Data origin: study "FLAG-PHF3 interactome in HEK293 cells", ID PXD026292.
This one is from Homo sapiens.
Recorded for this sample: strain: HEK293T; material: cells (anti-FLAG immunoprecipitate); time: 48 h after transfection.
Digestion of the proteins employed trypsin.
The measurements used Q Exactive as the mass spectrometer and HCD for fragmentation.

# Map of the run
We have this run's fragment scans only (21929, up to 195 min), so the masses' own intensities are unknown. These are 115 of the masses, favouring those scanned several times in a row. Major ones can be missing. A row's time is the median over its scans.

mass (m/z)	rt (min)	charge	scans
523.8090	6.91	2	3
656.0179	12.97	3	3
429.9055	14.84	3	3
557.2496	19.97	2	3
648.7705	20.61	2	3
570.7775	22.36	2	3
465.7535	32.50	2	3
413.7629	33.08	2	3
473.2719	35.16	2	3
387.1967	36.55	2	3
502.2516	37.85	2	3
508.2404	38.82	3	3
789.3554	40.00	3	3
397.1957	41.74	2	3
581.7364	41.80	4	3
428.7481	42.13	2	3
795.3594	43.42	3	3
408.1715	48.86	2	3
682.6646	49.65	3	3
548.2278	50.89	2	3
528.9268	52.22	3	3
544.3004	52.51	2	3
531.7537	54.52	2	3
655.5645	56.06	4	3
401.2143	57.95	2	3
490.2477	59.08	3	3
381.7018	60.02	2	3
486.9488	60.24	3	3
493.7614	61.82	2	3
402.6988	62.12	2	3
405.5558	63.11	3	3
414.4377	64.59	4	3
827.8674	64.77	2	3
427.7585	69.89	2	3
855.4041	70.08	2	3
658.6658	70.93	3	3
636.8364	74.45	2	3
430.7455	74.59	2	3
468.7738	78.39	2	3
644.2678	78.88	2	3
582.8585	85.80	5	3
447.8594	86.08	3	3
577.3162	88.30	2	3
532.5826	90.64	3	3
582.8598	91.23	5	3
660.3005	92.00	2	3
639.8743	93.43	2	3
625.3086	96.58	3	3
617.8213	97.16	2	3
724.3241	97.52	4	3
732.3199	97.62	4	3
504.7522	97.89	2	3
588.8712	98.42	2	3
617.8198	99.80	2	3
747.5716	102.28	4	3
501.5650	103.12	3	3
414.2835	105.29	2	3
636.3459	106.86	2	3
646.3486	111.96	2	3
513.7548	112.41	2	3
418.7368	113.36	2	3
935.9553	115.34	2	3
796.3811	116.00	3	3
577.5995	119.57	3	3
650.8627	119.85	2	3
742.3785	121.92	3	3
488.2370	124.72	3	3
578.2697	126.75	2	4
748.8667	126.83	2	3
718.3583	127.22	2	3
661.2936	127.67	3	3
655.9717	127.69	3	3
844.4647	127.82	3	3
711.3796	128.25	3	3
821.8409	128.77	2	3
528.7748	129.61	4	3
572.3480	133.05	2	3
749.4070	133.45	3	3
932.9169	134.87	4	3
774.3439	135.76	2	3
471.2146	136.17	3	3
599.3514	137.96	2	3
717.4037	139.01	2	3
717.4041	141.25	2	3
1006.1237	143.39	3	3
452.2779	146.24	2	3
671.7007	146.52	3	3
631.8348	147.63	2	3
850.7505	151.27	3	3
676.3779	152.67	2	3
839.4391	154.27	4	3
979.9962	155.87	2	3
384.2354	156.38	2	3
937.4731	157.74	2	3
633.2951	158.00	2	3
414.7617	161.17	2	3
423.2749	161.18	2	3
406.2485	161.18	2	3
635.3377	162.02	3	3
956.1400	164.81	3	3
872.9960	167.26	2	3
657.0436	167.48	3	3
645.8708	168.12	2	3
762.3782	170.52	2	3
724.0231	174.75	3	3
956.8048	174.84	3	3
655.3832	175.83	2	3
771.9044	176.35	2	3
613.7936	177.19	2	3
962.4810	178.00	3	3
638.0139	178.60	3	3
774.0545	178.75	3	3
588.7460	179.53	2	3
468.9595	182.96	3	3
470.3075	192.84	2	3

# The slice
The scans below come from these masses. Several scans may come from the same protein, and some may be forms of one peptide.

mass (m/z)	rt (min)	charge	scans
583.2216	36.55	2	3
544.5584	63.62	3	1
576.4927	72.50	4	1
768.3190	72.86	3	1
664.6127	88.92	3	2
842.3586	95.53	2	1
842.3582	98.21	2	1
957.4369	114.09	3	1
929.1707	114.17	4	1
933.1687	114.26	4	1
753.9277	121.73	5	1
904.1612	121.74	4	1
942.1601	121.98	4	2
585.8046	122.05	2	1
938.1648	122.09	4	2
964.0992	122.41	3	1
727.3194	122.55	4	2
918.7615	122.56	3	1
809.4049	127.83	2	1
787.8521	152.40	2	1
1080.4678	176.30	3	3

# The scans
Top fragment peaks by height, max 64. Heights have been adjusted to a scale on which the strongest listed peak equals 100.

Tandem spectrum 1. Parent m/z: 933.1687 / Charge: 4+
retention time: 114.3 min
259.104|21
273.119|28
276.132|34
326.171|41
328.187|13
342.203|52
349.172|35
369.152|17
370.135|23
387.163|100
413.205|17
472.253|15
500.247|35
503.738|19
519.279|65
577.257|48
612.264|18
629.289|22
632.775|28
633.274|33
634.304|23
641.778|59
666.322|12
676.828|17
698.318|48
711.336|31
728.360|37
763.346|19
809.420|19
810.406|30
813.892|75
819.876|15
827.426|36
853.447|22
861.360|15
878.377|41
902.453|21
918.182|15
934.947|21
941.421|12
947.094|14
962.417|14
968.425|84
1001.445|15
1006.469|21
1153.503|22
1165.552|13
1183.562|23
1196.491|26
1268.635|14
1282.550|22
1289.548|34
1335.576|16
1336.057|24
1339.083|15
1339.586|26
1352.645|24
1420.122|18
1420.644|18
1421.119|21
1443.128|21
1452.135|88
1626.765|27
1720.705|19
Top candidate: NSGQIEVVPEVSVSSSHSSVSSC[Trioxidation]LEM[Oxidation]KDEDGLDSK
Confidence: 0.80
From: PHD finger protein 3 (PHF3, Q92576), if the peptide is right
Peak identities:
259.104 b(3)
273.119 int(SGQ)
326.171 int(VPE)
328.187 int(EVV)
342.203 int(IEV)
349.172 y(3)
369.152 b(4)-H2O
370.135 b(4)-NH3
387.163 b(4)
413.205 int(PEVS)
472.253 a(5)
500.247 b(5)
503.738 y(9)++
519.279 y(5)
577.257 y(10)++
612.264 b(6)-NH3
629.289 b(6)
632.775 y(11)-H2O++
633.274 y(11)-H2O++ 13C
634.304 y(6)
641.778 y(11)++
666.322 y(12)-CH4SO++
698.318 y(12)++
711.336 b(7)-NH3
728.360 b(7)
763.346 y(7)
809.420 b(8)-H2O
810.406 b(8)-NH3
827.426 b(8)
878.377 y(8)
968.425 y(27)+++
1001.445 y(28)+++
1006.469 y(9)
1153.503 y(10)
1196.491 y(22)++
1282.550 y(11)
1289.548 y(24)++
1339.083 y(25)++
1339.586 y(25)++ 13C
1420.122 y(27)-CH4SO++
1443.128 y(27)-H2O++
1452.135 y(27)++
1720.705 y(15)

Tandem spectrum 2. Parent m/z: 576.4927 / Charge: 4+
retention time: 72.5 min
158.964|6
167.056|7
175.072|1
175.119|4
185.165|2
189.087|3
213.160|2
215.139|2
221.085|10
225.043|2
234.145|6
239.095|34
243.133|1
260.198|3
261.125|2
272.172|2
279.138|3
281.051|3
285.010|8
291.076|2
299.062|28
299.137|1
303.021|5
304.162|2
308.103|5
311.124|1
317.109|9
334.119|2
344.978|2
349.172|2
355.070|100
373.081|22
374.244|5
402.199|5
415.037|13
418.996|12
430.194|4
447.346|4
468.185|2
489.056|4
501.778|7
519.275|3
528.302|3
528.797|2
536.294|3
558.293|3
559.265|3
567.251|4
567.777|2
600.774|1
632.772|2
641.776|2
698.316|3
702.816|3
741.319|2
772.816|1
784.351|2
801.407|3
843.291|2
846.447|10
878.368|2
Top candidate: SSHSSVSSC[Methylthio]LEM[Oxidation]KDEDGLDSK
Confidence: 0.90
From: PHD finger protein 3 (PHF3, Q92576)
Peak identities:
175.072 b(2)
234.145 y(2)
349.172 y(3)
468.185 b(5)-H2O
519.275 y(5)
567.251 b(6)-H2O
632.772 y(11)-H2O++
641.776 y(11)++
698.316 y(12)++
741.319 b(8)-H2O
772.816 y(13)++
878.368 y(8)

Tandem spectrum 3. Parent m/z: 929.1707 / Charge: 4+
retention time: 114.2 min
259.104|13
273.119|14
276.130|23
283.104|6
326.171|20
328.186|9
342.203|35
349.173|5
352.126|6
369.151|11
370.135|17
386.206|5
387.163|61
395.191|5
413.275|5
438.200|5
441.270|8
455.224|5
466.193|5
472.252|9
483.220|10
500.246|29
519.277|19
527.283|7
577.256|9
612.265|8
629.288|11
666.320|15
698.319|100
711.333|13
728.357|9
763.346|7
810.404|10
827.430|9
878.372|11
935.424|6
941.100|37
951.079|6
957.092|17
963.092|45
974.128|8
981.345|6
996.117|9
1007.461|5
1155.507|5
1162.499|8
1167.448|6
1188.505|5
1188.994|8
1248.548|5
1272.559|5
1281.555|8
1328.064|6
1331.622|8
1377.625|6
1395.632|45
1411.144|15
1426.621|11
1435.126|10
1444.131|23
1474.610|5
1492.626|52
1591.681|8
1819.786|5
Top candidate: NSGQIEVVPEVSVSSSHSSVSSC[Trioxidation]LEMKDEDGLDSK
Confidence: 0.30
From: PHD finger protein 3 (PHF3, Q92576), if the peptide is right
Peak identities:
259.104 b(3)
273.119 int(SGQ)
326.171 int(VPE)
328.186 int(EVV)
342.203 int(IEV)
349.173 y(3)
369.151 b(4)-H2O
370.135 b(4)-NH3
386.206 int(SGQI)
387.163 b(4)
441.270 int(IEVV)
472.252 a(5)
483.220 b(5)-NH3
500.246 b(5)
519.277 y(5)
612.265 b(6)-NH3
629.288 b(6)
711.333 b(7)-NH3
728.357 b(7)
763.346 y(7)
810.404 b(8)-NH3
827.430 b(8)
878.372 y(8)
963.092 y(27)+++
996.117 y(28)+++
1188.505 y(22)++
1248.548 y(11)-H2O
1272.559 y(24)-H2O++
1281.555 y(24)++
1435.126 y(27)-H2O++
1444.131 y(27)++

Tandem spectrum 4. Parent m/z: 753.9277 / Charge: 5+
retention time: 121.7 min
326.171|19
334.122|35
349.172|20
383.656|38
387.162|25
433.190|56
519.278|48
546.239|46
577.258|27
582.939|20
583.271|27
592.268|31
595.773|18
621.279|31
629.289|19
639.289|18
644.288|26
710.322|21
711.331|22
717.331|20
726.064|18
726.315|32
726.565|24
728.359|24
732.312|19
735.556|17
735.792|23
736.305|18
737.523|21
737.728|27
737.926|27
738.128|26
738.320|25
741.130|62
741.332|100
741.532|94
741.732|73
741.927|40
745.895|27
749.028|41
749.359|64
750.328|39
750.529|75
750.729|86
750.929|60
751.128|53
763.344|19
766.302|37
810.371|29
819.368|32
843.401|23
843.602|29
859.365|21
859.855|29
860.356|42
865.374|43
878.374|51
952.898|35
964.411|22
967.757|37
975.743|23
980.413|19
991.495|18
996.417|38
Top candidate: NSGQIEVVPEVSVSSSHSSVSSC[Methylthio]LEM[Oxidation]KDEDGLDSK, carrying a calcium ion in place of two protons (+37.947 Da) at an undetermined site
Confidence: 0.40
From: PHD finger protein 3 (PHF3, Q92576), if the peptide is right
Peak identities:
326.171 int(VPE)
349.172 y(3)
387.162 b(4)
519.278 y(5)
577.258 y(10)++
741.130 parent-CH4SO^5
741.332 parent-CH4SO^5 13C
741.532 parent-CH4SO^5 13C2
741.732 parent-CH4SO^5 13C3
750.328 parent-H2O^5
750.529 parent-NH3^5
750.729 parent-NH3^5 13C
750.929 parent-NH3^5 13C2
751.128 parent-NH3^5 13C3
763.344 y(7)
766.302 b(7)
859.365 y(24)+++
859.855 y(15)++
860.356 y(8)-H2O
865.374 b(8)
878.374 y(8)
952.898 y(17)++
964.411 y(18)-CH4SO++
967.757 y(27)+++
996.417 y(18)++

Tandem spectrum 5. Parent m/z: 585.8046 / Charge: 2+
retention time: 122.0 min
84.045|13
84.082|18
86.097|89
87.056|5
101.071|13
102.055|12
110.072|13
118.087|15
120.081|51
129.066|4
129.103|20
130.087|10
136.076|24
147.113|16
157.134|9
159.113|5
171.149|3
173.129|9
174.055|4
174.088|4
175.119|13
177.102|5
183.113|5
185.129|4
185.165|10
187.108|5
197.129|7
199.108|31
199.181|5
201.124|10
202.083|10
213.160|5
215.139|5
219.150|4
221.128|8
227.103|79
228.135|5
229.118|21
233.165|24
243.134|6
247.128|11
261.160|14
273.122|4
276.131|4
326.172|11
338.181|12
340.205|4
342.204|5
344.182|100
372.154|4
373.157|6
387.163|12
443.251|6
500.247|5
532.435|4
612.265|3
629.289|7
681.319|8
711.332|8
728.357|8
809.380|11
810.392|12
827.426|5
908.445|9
Top candidate: NSGQIEVVPEV
Confidence: 0.99
From: PHD finger protein 3 (PHF3, Q92576)
Peak identities:
84.045 imm. E-H2O
86.097 imm. L/I
87.056 a(1)
101.071 imm. Q
102.055 imm. E
118.087 y(1)
174.088 a(2)
202.083 b(2)
229.118 y(2)-H2O
247.128 y(2)
273.122 int(SGQ)
326.172 y(3)-H2O
342.204 int(IEV)
344.182 y(3)
387.163 b(4)
443.251 y(4)
500.247 b(5)
612.265 b(6)-NH3
629.289 b(6)
711.332 b(7)-NH3
728.357 b(7)
810.392 b(8)-NH3
827.426 b(8)

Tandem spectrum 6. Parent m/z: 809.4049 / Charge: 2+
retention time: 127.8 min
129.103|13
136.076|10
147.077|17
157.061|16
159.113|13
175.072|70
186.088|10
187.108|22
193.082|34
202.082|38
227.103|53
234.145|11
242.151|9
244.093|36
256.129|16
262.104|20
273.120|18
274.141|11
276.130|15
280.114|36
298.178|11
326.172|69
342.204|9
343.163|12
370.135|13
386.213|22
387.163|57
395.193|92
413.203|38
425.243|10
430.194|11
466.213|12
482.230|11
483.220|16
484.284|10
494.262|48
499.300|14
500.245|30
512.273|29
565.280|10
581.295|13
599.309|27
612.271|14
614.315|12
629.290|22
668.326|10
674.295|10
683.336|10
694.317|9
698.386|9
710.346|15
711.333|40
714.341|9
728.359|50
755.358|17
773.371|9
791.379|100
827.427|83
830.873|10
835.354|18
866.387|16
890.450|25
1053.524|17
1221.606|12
Relative to scan 5, this peptide measures about 447.20 Da heavier. Recurring here: scan 5's b(2), b(4), b(5), b(6), b(7) and b(8). Shifted by that mass: that scan's y(1) to 565.280 (y(6) here), y(3) to 791.379 (y(8) here), y(4) to 890.450 (y(9) here).
Top candidate: NSGQIEVVPEVSVSSS
Confidence: 0.99
From: PHD finger protein 3 (PHF3, Q92576)
Peak identities:
159.113 int(VS-CO)
175.072 y(2)-H2O
186.088 int(GQ)
187.108 int(VS)
193.082 y(2)
202.082 b(2)
227.103 int(PE)
242.151 int(QI)
256.129 int(SVS-H2O)
262.104 y(3)-H2O
273.120 int(SGQ)
274.141 int(SVS)
280.114 y(3)
326.172 int(VPE)
342.204 int(IEV)
370.135 b(4)-NH3
387.163 b(4)
413.203 int(PEVS)
425.243 int(EVVP)
466.213 y(5)
483.220 b(5)-NH3
500.245 b(5)
512.273 int(PEVSV)
565.280 y(6)
599.309 int(PEVSVS)
629.290 b(6)
710.346 b(7)-H2O
711.333 b(7)-NH3
728.359 b(7)
773.371 y(8)-H2O
791.379 y(8)
827.427 b(8)
890.450 y(9)
1053.524 b(10)
1221.606 b(12)-H2O

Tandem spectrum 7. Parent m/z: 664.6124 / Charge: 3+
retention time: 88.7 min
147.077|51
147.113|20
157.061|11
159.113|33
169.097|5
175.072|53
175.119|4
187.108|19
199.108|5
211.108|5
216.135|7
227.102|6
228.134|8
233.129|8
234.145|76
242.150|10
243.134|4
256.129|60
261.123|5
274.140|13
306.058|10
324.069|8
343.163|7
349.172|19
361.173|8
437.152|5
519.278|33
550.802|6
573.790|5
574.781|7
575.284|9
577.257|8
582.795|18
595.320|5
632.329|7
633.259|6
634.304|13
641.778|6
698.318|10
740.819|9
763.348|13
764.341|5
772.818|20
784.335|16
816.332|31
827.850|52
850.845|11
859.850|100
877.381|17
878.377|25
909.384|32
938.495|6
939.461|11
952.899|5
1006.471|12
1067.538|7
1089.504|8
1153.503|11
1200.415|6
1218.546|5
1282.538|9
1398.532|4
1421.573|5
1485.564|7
Against scan 2, this peptide measures about 311.13 Da lighter. The peaks in common include that scan's b(2), y(2), y(3), y(5), y(8), y(11)++, y(12)++ and y(13)++.
Top candidate: SSVSSC[Methylthio]LEM[Oxidation]KDEDGLDSK
Confidence: 0.99
From: PHD finger protein 3 (PHF3, Q92576)
Peak identities:
147.077 a(2)
147.113 y(1)
157.061 b(2)-H2O
159.113 int(SV-CO)
169.097 int(SV-H2O)
175.072 b(2)
187.108 int(SV)
216.135 y(2)-H2O
234.145 y(2)
243.134 int(LE)
256.129 b(3)-H2O
274.140 b(3)
306.058 int(SSC[Methylthio]-H2O)
324.069 int(SSC[Methylthio])
343.163 b(4)-H2O
349.172 y(3)
361.173 b(4)
437.152 int(SSC[Methylthio]L)
519.278 y(5)
577.257 y(10)++
633.259 y(11)-NH3++
634.304 y(6)
641.778 y(11)++
698.318 y(12)++
740.819 y(13)-CH4SO++
763.348 y(7)
772.818 y(13)++
784.335 y(14)-CH4SO++
816.332 y(14)++
827.850 y(15)-CH4SO++
850.845 y(15)-H2O++
859.850 y(15)++
877.381 y(16)-CH4SO++
878.377 y(8)
909.384 y(16)++
952.899 y(17)++
1006.471 y(9)
1089.504 y(10)-CH4SO
1153.503 y(10)
1218.546 y(11)-CH4SO
1282.538 y(11)

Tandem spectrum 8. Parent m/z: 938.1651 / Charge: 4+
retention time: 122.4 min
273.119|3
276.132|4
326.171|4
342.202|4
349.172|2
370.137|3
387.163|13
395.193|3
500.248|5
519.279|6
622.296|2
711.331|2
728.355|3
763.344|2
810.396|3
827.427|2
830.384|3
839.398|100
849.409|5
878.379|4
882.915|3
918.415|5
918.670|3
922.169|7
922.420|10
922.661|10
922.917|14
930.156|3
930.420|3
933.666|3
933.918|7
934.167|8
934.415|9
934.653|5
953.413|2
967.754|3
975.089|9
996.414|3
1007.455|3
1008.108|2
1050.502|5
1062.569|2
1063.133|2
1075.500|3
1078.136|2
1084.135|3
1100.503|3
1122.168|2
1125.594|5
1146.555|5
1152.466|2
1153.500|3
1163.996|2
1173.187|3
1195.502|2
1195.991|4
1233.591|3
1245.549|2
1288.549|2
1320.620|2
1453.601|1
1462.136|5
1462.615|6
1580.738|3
Top candidate: NSGQIEVVPEVSVSSSHSSVSSC[Methylthio]LEM[Oxidation]KDEDGLDSK with a sodium ion in place of a proton (+21.982 Da) (unlocalised)
Confidence: 0.40
From: PHD finger protein 3 (PHF3, Q92576), if the peptide is right
Peak identities:
273.119 int(SGQ)
342.202 int(IEV)
349.172 y(3)
370.137 b(4)-NH3
387.163 b(4)
500.248 b(5)
519.279 y(5)
711.331 b(7)-NH3
728.355 b(7)
763.344 y(7)
810.396 b(8)-NH3
827.427 b(8)
878.379 y(8)
922.169 parent-CH4SO++++
922.420 parent-CH4SO++++ 13C
933.666 parent-H2O++++
933.918 parent-NH3++++
934.167 parent-NH3++++ 13C
934.415 parent-NH3++++ 13C2
975.089 y(27)+++
996.414 y(18)++
1008.108 y(28)+++
1075.500 b(10)
1084.135 y(30)+++
1153.500 y(10)
1195.502 y(22)++
1288.549 y(24)++
1453.601 y(27)-NH3++
1462.136 y(27)++

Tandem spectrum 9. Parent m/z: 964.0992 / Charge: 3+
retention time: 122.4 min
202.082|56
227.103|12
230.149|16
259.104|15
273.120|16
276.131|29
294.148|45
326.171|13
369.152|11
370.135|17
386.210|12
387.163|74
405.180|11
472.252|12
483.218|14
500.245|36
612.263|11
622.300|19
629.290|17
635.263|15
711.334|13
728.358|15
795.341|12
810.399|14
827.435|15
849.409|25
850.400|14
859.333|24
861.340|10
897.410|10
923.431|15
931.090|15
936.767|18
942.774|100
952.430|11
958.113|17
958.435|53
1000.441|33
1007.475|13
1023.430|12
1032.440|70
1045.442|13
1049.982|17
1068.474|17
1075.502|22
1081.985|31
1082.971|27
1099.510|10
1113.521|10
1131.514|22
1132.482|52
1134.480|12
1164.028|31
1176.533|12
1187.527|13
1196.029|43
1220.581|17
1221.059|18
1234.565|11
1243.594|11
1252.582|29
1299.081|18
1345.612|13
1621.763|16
Compared with scan 6, this peptide measures about 1272.48 Da heavier. Shared peaks include scan 6's b(2), b(4), b(5), b(6), b(7) and b(8).
Top candidate: NSGQIEVVPEVSVSSSHSSVSSC[Methylthio]LEM[Oxidation]K plus a sodium ion in place of a proton (+21.982 Da), site not determined
Confidence: 0.90
From: PHD finger protein 3 (PHF3, Q92576)
Peak identities:
202.082 b(2)
230.149 y(2)-CH4SO
259.104 b(3)
273.120 int(SGQ)
294.148 y(2)
369.152 b(4)-H2O
370.135 b(4)-NH3
387.163 b(4)
405.180 y(3)-H2O
472.252 a(5)
483.218 b(5)-NH3
500.245 b(5)
612.263 b(6)-NH3
629.290 b(6)
635.263 y(11)++
711.334 b(7)-NH3
728.358 b(7)
795.341 y(7)-CH4SO
810.399 b(8)-NH3
827.435 b(8)
859.333 y(7)
923.431 b(18)++
942.774 parent-CH4SO+++
958.113 parent-H2O+++
958.435 parent-NH3+++
1000.441 y(19)-CH4SO++
1007.475 b(20)-H2O++
1023.430 y(19)-H2O++
1032.440 y(19)++
1045.442 y(9)
1068.474 y(10)-CH4SO
1075.502 b(10)
1081.985 y(20)++
1099.510 y(21)-CH4SO++
1131.514 y(21)++
1132.482 y(10)
1164.028 y(22)-CH4SO++
1187.527 y(22)-NH3++
1196.029 y(22)++
1234.565 b(24)++
1243.594 b(12)-H2O
1252.582 y(23)++
1299.081 b(25)++
1621.763 b(16)

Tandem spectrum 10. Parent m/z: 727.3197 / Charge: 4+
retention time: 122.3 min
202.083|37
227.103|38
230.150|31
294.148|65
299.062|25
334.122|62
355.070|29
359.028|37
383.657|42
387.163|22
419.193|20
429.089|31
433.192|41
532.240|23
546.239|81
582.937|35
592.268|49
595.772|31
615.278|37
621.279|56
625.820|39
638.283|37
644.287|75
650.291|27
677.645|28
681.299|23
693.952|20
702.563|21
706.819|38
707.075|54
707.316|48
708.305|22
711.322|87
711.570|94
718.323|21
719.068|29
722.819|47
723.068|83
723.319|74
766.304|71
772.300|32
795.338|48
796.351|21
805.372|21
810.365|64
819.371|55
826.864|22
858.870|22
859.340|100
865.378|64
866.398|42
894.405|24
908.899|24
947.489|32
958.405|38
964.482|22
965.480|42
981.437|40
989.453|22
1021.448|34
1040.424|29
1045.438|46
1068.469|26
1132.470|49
Top candidate: NSGQIEVVPEVSVSSSHSSVSSC[Methylthio]LEM[Oxidation]K + a calcium ion in place of two protons (+37.947 Da) (site open)
Confidence: 0.40
From: PHD finger protein 3 (PHF3, Q92576), if the peptide is right
Peak identities:
202.083 b(2)
230.150 y(2)-CH4SO
294.148 y(2)
387.163 b(4)
621.279 y(5)-CH4SO
681.299 y(19)+++
708.305 y(6)-CH4SO
711.322 parent-CH4SO++++
711.570 parent-CH4SO++++ 13C
722.819 parent-H2O++++
723.068 parent-NH3++++
723.319 parent-NH3++++ 13C
766.304 b(7)
772.300 y(6)
795.338 y(7)-CH4SO
826.864 y(16)-CH4SO++
858.870 y(16)++
859.340 y(7)
865.378 b(8)
894.405 y(8)-CH4SO
958.405 y(8)
981.437 y(9)-CH4SO
989.453 y(19)-CH4SO++
1021.448 y(19)++
1045.438 y(9)
1068.469 y(10)-CH4SO
1132.470 y(10)

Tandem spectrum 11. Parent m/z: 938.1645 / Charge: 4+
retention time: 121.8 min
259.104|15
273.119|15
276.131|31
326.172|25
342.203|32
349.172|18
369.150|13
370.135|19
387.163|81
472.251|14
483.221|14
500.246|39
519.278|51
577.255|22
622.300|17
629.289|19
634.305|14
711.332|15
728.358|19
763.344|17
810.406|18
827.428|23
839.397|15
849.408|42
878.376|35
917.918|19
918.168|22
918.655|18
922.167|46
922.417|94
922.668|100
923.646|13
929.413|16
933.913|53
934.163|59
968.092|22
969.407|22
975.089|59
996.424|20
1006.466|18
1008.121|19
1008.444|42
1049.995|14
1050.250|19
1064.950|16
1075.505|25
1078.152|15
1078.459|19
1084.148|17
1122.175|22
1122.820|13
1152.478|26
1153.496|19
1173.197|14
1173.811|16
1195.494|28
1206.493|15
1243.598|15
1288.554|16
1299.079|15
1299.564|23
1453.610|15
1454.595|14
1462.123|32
Relative to scan 9, this peptide measures about 859.35 Da heavier. Recurring here: that scan's b(3), b(4), b(5), b(6), b(7), b(8), b(10) and b(25)++. Moved by the same mass, divided by the ion's charge: that scan's y(2) to 1153.496 (y(10) here), y(11)++ to 1064.950 (y(19)++ here), y(19)++ to 1462.123 (y(27)++ here).
Top candidate: NSGQIEVVPEVSVSSSHSSVSSC[Methylthio]LEM[Oxidation]KDEDGLDSK with a sodium ion in place of a proton (+21.982 Da) (unlocalised)
Confidence: 0.90
From: PHD finger protein 3 (PHF3, Q92576)
Peak identities:
259.104 b(3)
273.119 int(SGQ)
342.203 int(IEV)
349.172 y(3)
369.150 b(4)-H2O
370.135 b(4)-NH3
387.163 b(4)
472.251 a(5)
483.221 b(5)-NH3
500.246 b(5)
519.278 y(5)
577.255 y(10)++
629.289 b(6)
634.305 y(6)
711.332 b(7)-NH3
728.358 b(7)
763.344 y(7)
810.406 b(8)-NH3
827.428 b(8)
878.376 y(8)
922.167 parent-CH4SO++++
922.417 parent-CH4SO++++ 13C
922.668 parent-CH4SO++++ 13C2
933.913 parent-NH3++++
934.163 parent-NH3++++ 13C
975.089 y(27)+++
996.424 y(18)++
1006.466 y(9)
1064.950 y(19)++
1075.505 b(10)
1084.148 y(30)+++
1153.496 y(10)
1195.494 y(22)++
1243.598 b(12)-H2O
1288.554 y(24)++
1299.079 b(25)++
1453.610 y(27)-NH3++
1462.123 y(27)++

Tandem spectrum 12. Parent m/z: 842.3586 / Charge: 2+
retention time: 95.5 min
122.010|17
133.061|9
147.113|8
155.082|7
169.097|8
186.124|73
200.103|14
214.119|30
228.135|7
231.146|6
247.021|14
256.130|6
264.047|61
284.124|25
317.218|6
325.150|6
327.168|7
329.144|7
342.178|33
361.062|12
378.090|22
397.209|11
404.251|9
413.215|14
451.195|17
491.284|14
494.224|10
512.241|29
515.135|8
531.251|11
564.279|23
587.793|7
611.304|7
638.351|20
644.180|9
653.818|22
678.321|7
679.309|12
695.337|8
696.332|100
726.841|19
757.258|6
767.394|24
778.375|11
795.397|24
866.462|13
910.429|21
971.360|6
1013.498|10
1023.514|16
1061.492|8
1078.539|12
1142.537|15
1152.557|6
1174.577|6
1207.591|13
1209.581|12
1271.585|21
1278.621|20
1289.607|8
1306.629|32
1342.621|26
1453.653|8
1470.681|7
Top candidate: C[Methylthio]NNPGEIDVPSHELN
Confidence: 0.99
From: PHD finger protein 3 (PHF3, Q92576)
Peak identities:
122.010 a(1)
133.061 y(1)
155.082 int(PG)
228.135 y(2)-H2O
247.021 b(2)-NH3
264.047 b(2)
284.124 int(PGE)
361.062 b(3)-NH3
378.090 b(3)
397.209 int(PGEI)
451.195 int(PSHE)
515.135 b(5)-NH3
564.279 int(PSHEL)
611.304 int(PGEIDV)
644.180 b(6)-NH3
653.818 y(12)++
678.321 y(6)-H2O
679.309 y(6)-NH3
696.332 y(6)
778.375 y(7)-NH3
795.397 y(7)
910.429 y(8)
971.360 b(9)-NH3
1023.514 y(9)
1152.557 y(10)
1209.581 y(11)
1289.607 y(12)-NH3
1306.629 y(12)

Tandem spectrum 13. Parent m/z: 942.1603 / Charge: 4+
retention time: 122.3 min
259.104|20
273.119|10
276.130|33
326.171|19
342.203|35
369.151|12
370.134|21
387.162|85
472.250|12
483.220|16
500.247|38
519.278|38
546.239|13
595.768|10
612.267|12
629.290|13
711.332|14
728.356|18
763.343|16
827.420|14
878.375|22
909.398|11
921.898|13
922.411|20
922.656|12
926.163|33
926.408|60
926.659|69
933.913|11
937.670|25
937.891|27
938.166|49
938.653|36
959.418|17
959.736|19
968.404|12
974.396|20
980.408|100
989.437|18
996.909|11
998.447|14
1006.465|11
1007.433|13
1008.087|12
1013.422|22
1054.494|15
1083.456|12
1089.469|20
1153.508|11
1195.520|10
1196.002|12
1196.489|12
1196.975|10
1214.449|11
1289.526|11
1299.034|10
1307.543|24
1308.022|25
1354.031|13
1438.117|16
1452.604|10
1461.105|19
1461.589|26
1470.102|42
Top candidate: unidentified

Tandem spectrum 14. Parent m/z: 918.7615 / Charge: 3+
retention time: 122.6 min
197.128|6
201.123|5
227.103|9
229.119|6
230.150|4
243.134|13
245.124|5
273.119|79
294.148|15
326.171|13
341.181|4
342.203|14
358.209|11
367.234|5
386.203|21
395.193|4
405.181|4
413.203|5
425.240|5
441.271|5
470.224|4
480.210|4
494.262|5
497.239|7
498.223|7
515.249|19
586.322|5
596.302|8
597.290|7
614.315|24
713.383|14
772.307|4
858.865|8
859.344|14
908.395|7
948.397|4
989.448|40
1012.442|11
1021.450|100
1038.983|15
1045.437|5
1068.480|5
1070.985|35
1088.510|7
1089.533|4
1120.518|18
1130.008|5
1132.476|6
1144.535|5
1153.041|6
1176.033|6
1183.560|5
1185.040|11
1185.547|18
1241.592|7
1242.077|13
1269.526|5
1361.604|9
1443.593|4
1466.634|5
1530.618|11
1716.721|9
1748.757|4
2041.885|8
Against scan 9, the neutral mass is about 136.01 Da lighter. Shared peaks include that scan's y(2), y(7), y(9) and y(10).
Top candidate: SGQIEVVPEVSVSSSHSSVSSC[Methylthio]LEM[Oxidation]K
Confidence: 0.99
From: PHD finger protein 3 (PHF3, Q92576)
Peak identities:
197.128 int(VP)
201.123 int(EV-CO)
227.103 int(PE)
229.119 int(EV)
230.150 y(2)-CH4SO
243.134 int(IE)
245.124 a(3)
273.119 b(3)
294.148 y(2)
326.171 int(VPE)
342.203 int(IEV)
358.209 a(4)
386.203 b(4)
405.181 y(3)-H2O
413.203 int(PEVS)
425.240 int(EVVP)
441.271 int(IEVV)
497.239 b(5)-H2O
498.223 b(5)-NH3
515.249 b(5)
586.322 a(6)
596.302 b(6)-H2O
597.290 b(6)-NH3
614.315 b(6)
713.383 b(7)
772.307 y(6)
858.865 y(16)++
859.344 y(7)
908.395 y(17)++
989.448 y(19)-CH4SO++
1012.442 y(19)-H2O++
1021.450 y(19)++
1038.983 y(20)-CH4SO++
1045.437 y(9)
1070.985 y(20)++
1088.510 y(21)-CH4SO++
1120.518 y(21)++
1132.476 y(10)
1153.041 y(22)-CH4SO++
1176.033 y(22)-H2O++
1185.040 y(22)++
1185.547 y(22)++ 13C
1241.592 y(23)++
1269.526 y(11)
1443.593 y(13)
1466.634 y(14)-CH4SO
1530.618 y(14)
1716.721 y(16)
2041.885 y(19)

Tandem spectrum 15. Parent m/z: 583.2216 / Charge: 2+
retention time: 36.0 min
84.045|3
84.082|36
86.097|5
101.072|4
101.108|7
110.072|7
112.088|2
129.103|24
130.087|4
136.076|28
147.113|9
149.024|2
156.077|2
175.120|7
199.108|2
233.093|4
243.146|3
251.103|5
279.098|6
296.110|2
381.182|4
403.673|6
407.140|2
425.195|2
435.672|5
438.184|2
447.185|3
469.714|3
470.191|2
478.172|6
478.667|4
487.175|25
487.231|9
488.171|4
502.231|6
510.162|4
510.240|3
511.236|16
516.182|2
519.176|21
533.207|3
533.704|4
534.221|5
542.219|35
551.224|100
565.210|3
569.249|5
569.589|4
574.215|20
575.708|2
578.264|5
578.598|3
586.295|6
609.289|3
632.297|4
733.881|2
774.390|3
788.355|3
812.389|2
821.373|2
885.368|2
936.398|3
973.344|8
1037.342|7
Top candidate: KNEALM[Oxidation]EC[Methylthio]K and a calcium ion in place of two protons (+37.947 Da), position not fixed by the fragments
Confidence: 0.25
From: PHD finger protein 3 (PHF3, Q92576), if the peptide is right
Peak identities:
84.045 imm. E-H2O
84.082 imm. K-NH3
86.097 imm. L/I
101.108 a(1)
129.103 y(1)-H2O
130.087 y(1)-NH3
147.113 y(1)
243.146 b(2)
296.110 y(2)
435.672 b(7)++
487.175 y(8)-CH4SO++
519.176 y(8)++
551.224 parent-CH4SO++
574.215 parent-H2O++
973.344 y(8)-CH4SO
1037.342 y(8)

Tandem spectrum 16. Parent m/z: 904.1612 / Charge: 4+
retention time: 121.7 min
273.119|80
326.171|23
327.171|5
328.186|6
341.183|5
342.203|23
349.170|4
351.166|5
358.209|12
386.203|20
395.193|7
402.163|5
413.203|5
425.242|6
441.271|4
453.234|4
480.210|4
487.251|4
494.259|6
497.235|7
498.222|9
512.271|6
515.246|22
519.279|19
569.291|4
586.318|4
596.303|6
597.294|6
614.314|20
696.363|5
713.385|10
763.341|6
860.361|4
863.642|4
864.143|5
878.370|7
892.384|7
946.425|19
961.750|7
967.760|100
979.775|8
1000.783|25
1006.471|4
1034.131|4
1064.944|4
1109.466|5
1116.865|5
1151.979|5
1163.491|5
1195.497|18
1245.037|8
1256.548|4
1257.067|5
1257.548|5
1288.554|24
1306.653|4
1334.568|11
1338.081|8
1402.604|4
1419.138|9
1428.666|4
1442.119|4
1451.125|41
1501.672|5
Against scan 14, this peptide measures about 859.35 Da heavier. The peaks in common include that scan's b(3), b(4), b(5), b(6) and b(7). Moved by the same mass, divided by the ion's charge: scan 14's y(16)++ to 1288.554 (y(24)++ here), y(17)++ to 1338.081 (y(25)++ here), y(19)++ to 1451.125 (y(27)++ here).
Top candidate: SGQIEVVPEVSVSSSHSSVSSC[Methylthio]LEM[Oxidation]KDEDGLDSK
Confidence: 0.95
Not ruled out: SGQIEVVPEVSVSSSH[Oxidation]SSVSSC[Methylthio]LEMKDEDGLDSK (prob. 0.05)
From: PHD finger protein 3 (PHF3, Q92576)
Peak identities, assuming the first:
273.119 b(3)
326.171 int(VPE)
328.186 int(EVV)
342.203 int(IEV)
349.170 y(3)
358.209 a(4)
386.203 b(4)
413.203 int(PEVS)
425.242 int(EVVP)
441.271 int(IEVV)
487.251 a(5)
497.235 b(5)-H2O
498.222 b(5)-NH3
512.271 int(PEVSV)
515.246 b(5)
519.279 y(5)
586.318 a(6)
596.303 b(6)-H2O
597.294 b(6)-NH3
614.314 b(6)
696.363 b(7)-NH3
713.385 b(7)
763.341 y(7)
860.361 y(8)-H2O
878.370 y(8)
892.384 y(25)+++
967.760 y(27)+++
1000.783 y(28)+++
1006.471 y(9)
1064.944 y(19)++
1151.979 y(21)++
1163.491 y(22)-CH4SO++
1195.497 y(22)++
1245.037 y(23)++
1256.548 y(24)-CH4SO++
1288.554 y(24)++
1338.081 y(25)++
1402.604 y(26)++
1442.119 y(27)-H2O++
1451.125 y(27)++

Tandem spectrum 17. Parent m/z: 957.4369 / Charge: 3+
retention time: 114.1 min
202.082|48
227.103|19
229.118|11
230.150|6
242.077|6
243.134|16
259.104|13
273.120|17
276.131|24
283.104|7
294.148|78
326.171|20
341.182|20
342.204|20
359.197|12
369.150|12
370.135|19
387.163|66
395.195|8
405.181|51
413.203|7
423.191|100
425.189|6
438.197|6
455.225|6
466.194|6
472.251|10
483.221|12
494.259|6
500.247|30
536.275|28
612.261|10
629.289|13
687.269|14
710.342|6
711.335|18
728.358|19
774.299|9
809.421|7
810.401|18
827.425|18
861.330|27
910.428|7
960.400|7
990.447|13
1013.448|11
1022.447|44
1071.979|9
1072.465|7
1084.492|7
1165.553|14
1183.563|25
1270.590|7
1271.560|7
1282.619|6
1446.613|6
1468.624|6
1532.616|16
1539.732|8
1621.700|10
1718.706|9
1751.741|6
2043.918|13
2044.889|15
Compared with scan 9, this peptide measures about 19.99 Da lighter. Shared peaks include scan 9's b(2), b(3), b(4), b(5), b(6), b(7), b(8) and y(2). Shifted by that mass, divided by the ion's charge: that scan's y(19)++ to 1022.447, y(20)++ to 1071.979.
Top candidate: NSGQIEVVPEVSVSSSHSSVSSC[Trioxidation]LEM[Oxidation]K
Confidence: 0.90
From: PHD finger protein 3 (PHF3, Q92576)
Peak identities:
202.082 b(2)
227.103 int(PE)
229.118 int(EV)
230.150 y(2)-CH4SO
242.077 b(3)-NH3
243.134 int(IE)
259.104 b(3)
273.120 int(SGQ)
294.148 y(2)
326.171 int(VPE)
342.204 int(IEV)
369.150 b(4)-H2O
370.135 b(4)-NH3
387.163 b(4)
405.181 y(3)-H2O
413.203 int(PEVS)
423.191 y(3)
472.251 a(5)
483.221 b(5)-NH3
500.247 b(5)
536.275 y(4)
612.261 b(6)-NH3
629.289 b(6)
687.269 y(5)
710.342 b(7)-H2O
711.335 b(7)-NH3
728.358 b(7)
774.299 y(6)
809.421 b(8)-H2O
810.401 b(8)-NH3
827.425 b(8)
861.330 y(7)
960.400 y(8)
990.447 y(19)-CH4SO++
1013.448 y(19)-H2O++
1022.447 y(19)++
1071.979 y(20)++
1468.624 y(14)-CH4SO
1532.616 y(14)

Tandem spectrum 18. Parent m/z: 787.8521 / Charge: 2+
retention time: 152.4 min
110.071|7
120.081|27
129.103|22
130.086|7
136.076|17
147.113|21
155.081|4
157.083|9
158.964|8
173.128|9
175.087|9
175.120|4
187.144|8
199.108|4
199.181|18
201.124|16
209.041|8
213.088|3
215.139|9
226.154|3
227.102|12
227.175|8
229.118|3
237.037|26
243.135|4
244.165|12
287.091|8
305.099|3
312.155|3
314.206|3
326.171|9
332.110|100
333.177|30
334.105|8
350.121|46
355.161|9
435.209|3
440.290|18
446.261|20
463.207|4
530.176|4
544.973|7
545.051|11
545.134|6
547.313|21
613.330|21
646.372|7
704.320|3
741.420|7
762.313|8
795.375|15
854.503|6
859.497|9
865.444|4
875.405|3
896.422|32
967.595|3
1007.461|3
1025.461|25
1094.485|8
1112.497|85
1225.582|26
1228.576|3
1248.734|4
Top candidate: C[Methylthio]SLLSETC[Methylthio]VTIGEK
Confidence: 0.99
From: PHD finger protein 3 (PHF3, Q92576)
Peak identities:
129.103 y(1)-H2O
130.086 y(1)-NH3
147.113 y(1)
173.128 int(SL-CO)
187.144 int(TI-CO)
199.181 int(LL-CO)
201.124 int(SL)
209.041 a(2)
215.139 int(TI)
227.175 int(LL)
237.037 b(2)
314.206 int(SLL)
332.110 b(3)-H2O
333.177 y(3)
350.121 b(3)
435.209 a(4)
446.261 y(4)
463.207 b(4)
547.313 y(5)
646.372 y(6)
762.313 b(7)-H2O
795.375 y(7)
896.422 y(8)
1007.461 y(9)-H2O
1025.461 y(9)
1094.485 y(10)-H2O
1112.497 y(10)
1225.582 y(11)

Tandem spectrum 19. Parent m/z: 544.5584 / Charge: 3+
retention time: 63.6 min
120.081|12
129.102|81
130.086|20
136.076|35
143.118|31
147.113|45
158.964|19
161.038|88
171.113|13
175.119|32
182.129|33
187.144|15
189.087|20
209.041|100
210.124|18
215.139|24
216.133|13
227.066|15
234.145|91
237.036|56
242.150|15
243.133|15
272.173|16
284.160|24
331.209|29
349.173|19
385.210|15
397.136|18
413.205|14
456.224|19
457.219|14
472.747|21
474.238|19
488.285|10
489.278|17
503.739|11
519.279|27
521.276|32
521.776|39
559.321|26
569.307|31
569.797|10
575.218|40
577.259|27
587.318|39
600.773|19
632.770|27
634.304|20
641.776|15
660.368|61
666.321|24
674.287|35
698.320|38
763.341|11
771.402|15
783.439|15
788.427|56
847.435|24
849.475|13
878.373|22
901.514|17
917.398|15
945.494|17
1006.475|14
Relative to scan 7, the neutral mass is about 360.16 Da lighter. The peaks in common include that scan's y(5), y(6), y(7), y(8), y(9), y(10)++, y(11)++ and y(12)++.
Top candidate: SC[Methylthio]LEM[Oxidation]KDEDGLDSK
Confidence: 0.99
From: PHD finger protein 3 (PHF3, Q92576)
Peak identities:
129.102 y(1)-H2O
130.086 y(1)-NH3
147.113 y(1)
209.041 a(2)
216.133 y(2)-H2O
234.145 y(2)
237.036 b(2)
349.173 y(3)
503.739 y(9)++
519.279 y(5)
577.259 y(10)++
632.770 y(11)-H2O++
634.304 y(6)
641.776 y(11)++
666.321 y(12)-CH4SO++
698.320 y(12)++
763.341 y(7)
878.373 y(8)
1006.475 y(9)

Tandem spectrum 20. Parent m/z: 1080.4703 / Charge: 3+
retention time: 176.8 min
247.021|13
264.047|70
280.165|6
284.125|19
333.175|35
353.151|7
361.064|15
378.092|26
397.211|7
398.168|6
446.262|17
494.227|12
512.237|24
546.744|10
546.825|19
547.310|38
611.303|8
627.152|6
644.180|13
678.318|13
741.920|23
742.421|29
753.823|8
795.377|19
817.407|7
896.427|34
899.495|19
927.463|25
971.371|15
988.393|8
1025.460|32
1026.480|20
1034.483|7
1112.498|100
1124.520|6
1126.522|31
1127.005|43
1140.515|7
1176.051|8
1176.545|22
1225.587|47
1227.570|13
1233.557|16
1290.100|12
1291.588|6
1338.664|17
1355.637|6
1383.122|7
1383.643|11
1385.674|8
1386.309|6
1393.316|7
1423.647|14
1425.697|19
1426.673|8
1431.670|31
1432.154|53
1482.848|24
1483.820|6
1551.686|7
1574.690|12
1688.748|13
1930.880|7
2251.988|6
Against scan 12, this peptide measures about 1555.69 Da heavier. Recurring here: scan 12's b(2) and b(3). Moved by the same mass, divided by the ion's charge: scan 12's y(1) to 1688.748 (y(15) here), y(6) to 2251.988 (y(20) here), y(12)++ to 1431.670 (y(26)++ here).
Top candidate: C[Methylthio]NNPGEIDVPSHELNC[Methylthio]SLLSETC[Methylthio]VTIGEK
Confidence: 0.99
From: PHD finger protein 3 (PHF3, Q92576)
Peak identities:
247.021 b(2)-NH3
264.047 b(2)
284.125 int(PGE)
333.175 y(3)
361.064 b(3)-NH3
378.092 b(3)
397.211 int(PGEI)
398.168 int(NPGE)
446.262 y(4)
512.237 int(PGEID)
547.310 y(5)
611.303 int(PGEIDV)
644.180 b(6)-NH3
795.377 y(7)
896.427 y(8)
971.371 b(9)-NH3
988.393 b(9)
1025.460 y(9)
1034.483 y(18)++
1112.498 y(10)
1126.522 y(20)++
1176.051 y(21)++
1225.587 y(11)
1233.557 y(22)++
1290.100 y(23)++
1338.664 y(12)
1383.122 y(25)++
1425.697 y(13)
1431.670 y(26)++
1551.686 b(14)
1574.690 y(14)
1688.748 y(15)
1930.880 y(17)
2251.988 y(20)

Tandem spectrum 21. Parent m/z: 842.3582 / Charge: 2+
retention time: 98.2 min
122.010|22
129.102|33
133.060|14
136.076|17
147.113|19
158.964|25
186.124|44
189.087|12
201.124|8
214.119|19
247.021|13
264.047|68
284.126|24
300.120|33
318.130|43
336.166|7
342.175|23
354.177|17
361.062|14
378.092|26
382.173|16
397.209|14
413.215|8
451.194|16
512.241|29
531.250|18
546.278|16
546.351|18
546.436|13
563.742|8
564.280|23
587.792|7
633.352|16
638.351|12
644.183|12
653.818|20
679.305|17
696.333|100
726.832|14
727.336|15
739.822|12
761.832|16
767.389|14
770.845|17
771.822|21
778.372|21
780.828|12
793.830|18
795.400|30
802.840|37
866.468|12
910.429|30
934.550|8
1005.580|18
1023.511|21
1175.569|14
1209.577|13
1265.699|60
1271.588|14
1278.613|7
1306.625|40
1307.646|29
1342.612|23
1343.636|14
Same precursor as scan 12, but 3 min later. The peaks in common include scan 12's y(1), y(6), y(7), y(8), y(9), y(11), y(12) and y(12)++.
Top candidate: C[Methylthio]NNPGEIDVPSHELN
Confidence: 0.99
From: PHD finger protein 3 (PHF3, Q92576)
Peak identities:
122.010 a(1)
133.060 y(1)
247.021 b(2)-NH3
264.047 b(2)
284.126 int(PGE)
361.062 b(3)-NH3
378.092 b(3)
397.209 int(PGEI)
451.194 int(PSHE)
512.241 y(4)
564.280 int(PSHEL)
644.183 b(6)-NH3
653.818 y(12)++
679.305 y(6)-NH3
696.333 y(6)
778.372 y(7)-NH3
795.400 y(7)
910.429 y(8)
1023.511 y(9)
1209.577 y(11)
1306.625 y(12)

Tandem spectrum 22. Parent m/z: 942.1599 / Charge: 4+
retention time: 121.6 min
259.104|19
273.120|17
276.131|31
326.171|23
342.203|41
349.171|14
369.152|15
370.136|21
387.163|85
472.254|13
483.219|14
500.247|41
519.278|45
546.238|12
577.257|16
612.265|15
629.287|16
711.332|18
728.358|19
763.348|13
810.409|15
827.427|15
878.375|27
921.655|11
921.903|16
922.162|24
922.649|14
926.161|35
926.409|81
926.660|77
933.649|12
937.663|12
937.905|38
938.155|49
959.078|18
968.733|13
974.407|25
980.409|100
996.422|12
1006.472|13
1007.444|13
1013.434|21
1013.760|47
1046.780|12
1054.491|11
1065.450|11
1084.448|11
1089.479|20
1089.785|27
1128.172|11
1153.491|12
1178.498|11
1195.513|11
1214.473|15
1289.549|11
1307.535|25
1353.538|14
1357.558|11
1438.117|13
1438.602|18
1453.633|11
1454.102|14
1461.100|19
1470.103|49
Top candidate: unassigned

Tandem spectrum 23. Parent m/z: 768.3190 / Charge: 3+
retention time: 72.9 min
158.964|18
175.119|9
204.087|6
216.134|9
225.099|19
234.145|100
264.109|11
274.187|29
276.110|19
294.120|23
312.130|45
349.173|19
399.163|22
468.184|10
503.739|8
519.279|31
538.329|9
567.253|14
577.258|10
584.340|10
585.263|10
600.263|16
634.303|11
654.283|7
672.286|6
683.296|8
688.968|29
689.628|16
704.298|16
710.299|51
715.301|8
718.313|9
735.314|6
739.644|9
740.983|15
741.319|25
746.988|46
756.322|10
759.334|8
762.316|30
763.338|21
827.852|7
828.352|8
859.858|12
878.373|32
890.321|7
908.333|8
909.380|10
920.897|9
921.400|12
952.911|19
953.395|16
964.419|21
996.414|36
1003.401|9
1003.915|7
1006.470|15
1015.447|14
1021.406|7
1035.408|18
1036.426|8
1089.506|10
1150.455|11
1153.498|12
The same neutral mass as scan 2, in a different charge state and at about the same time. The peaks in common include that scan's y(2), y(3), y(5) and y(8).
Top candidate: SSHSSVSSC[Methylthio]LEM[Oxidation]KDEDGLDSK
Confidence: 0.99
From: PHD finger protein 3 (PHF3, Q92576)
Peak identities:
216.134 y(2)-H2O
225.099 int(SH)
234.145 y(2)
294.120 b(3)-H2O
312.130 b(3)
349.173 y(3)
399.163 b(4)
468.184 b(5)-H2O
503.739 y(9)++
519.279 y(5)
567.253 b(6)-H2O
577.258 y(10)++
585.263 b(6)
634.303 y(6)
654.283 b(7)-H2O
672.286 b(7)
704.298 b(13)-H2O++
710.299 y(19)+++
741.319 b(8)-H2O
746.988 parent-CH4SO+++
759.334 b(8)
762.316 parent-H2O+++
763.338 y(7)
827.852 y(15)-CH4SO++
828.352 y(15)-CH4SO++ 13C
859.858 y(15)++
878.373 y(8)
890.321 b(9)-H2O
908.333 b(9)
909.380 y(16)++
920.897 y(17)-CH4SO++
921.400 y(17)-CH4SO++ 13C
952.911 y(17)++
964.419 y(18)-CH4SO++
996.414 y(18)++
1003.401 b(10)-H2O
1006.470 y(9)
1021.406 b(10)
1035.408 b(19)++
1089.506 y(10)-CH4SO
1150.455 b(11)
1153.498 y(10)

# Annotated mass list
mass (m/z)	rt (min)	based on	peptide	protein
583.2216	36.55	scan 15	KNEALM[Oxidation]EC[Methylthio]K and a calcium ion in place of two protons (+37.947 Da), position not fixed by the fragments (only a guess)	PHF3, if the peptide is right
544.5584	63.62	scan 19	SC[Methylthio]LEM[Oxidation]KDEDGLDSK	PHF3
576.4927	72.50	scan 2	SSHSSVSSC[Methylthio]LEM[Oxidation]KDEDGLDSK	PHF3
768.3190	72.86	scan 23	SSHSSVSSC[Methylthio]LEM[Oxidation]KDEDGLDSK	PHF3
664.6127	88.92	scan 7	SSVSSC[Methylthio]LEM[Oxidation]KDEDGLDSK	PHF3
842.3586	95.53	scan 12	C[Methylthio]NNPGEIDVPSHELN	PHF3
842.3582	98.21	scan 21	C[Methylthio]NNPGEIDVPSHELN	PHF3
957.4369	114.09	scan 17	NSGQIEVVPEVSVSSSHSSVSSC[Trioxidation]LEM[Oxidation]K	PHF3
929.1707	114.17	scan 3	NSGQIEVVPEVSVSSSHSSVSSC[Trioxidation]LEMKDEDGLDSK (only a guess)	PHF3, if the peptide is right
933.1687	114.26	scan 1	NSGQIEVVPEVSVSSSHSSVSSC[Trioxidation]LEM[Oxidation]KDEDGLDSK (uncertain)	PHF3, if the peptide is right
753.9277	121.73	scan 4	NSGQIEVVPEVSVSSSHSSVSSC[Methylthio]LEM[Oxidation]KDEDGLDSK plus a calcium ion in place of two protons (+37.947 Da), site not determined (only a guess)	PHF3, if the peptide is right
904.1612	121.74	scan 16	SGQIEVVPEVSVSSSHSSVSSC[Methylthio]LEM[Oxidation]KDEDGLDSK (site uncertain)	PHF3
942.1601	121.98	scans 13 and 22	unknown	-
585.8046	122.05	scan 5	NSGQIEVVPEV	PHF3
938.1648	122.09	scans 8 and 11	NSGQIEVVPEVSVSSSHSSVSSC[Methylthio]LEM[Oxidation]KDEDGLDSK with a sodium ion in place of a proton (+21.982 Da) (unlocalised)	PHF3
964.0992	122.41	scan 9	NSGQIEVVPEVSVSSSHSSVSSC[Methylthio]LEM[Oxidation]K with a sodium ion in place of a proton (+21.982 Da); the site is not settled	PHF3
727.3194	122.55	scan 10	NSGQIEVVPEVSVSSSHSSVSSC[Methylthio]LEM[Oxidation]K, carrying a calcium ion in place of two protons (+37.947 Da) at an undetermined site (only a guess)	PHF3, if the peptide is right
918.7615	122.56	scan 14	SGQIEVVPEVSVSSSHSSVSSC[Methylthio]LEM[Oxidation]K	PHF3
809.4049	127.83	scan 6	NSGQIEVVPEVSVSSS	PHF3
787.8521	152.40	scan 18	C[Methylthio]SLLSETC[Methylthio]VTIGEK	PHF3
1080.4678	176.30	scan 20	C[Methylthio]NNPGEIDVPSHELNC[Methylthio]SLLSETC[Methylthio]VTIGEK	PHF3

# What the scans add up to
- Scans 2, 5, 6, 7, 9, 11, 12, 14, 16, 17, 18, 19, 20, 21 and 23: 12 peptides of PHD finger protein 3 (PHF3, Q92576). These scans cover residues 203-237 and 240-268 of its 2039 residues. Scans 1, 3, 4, 8, 10 and 15 may belong here too.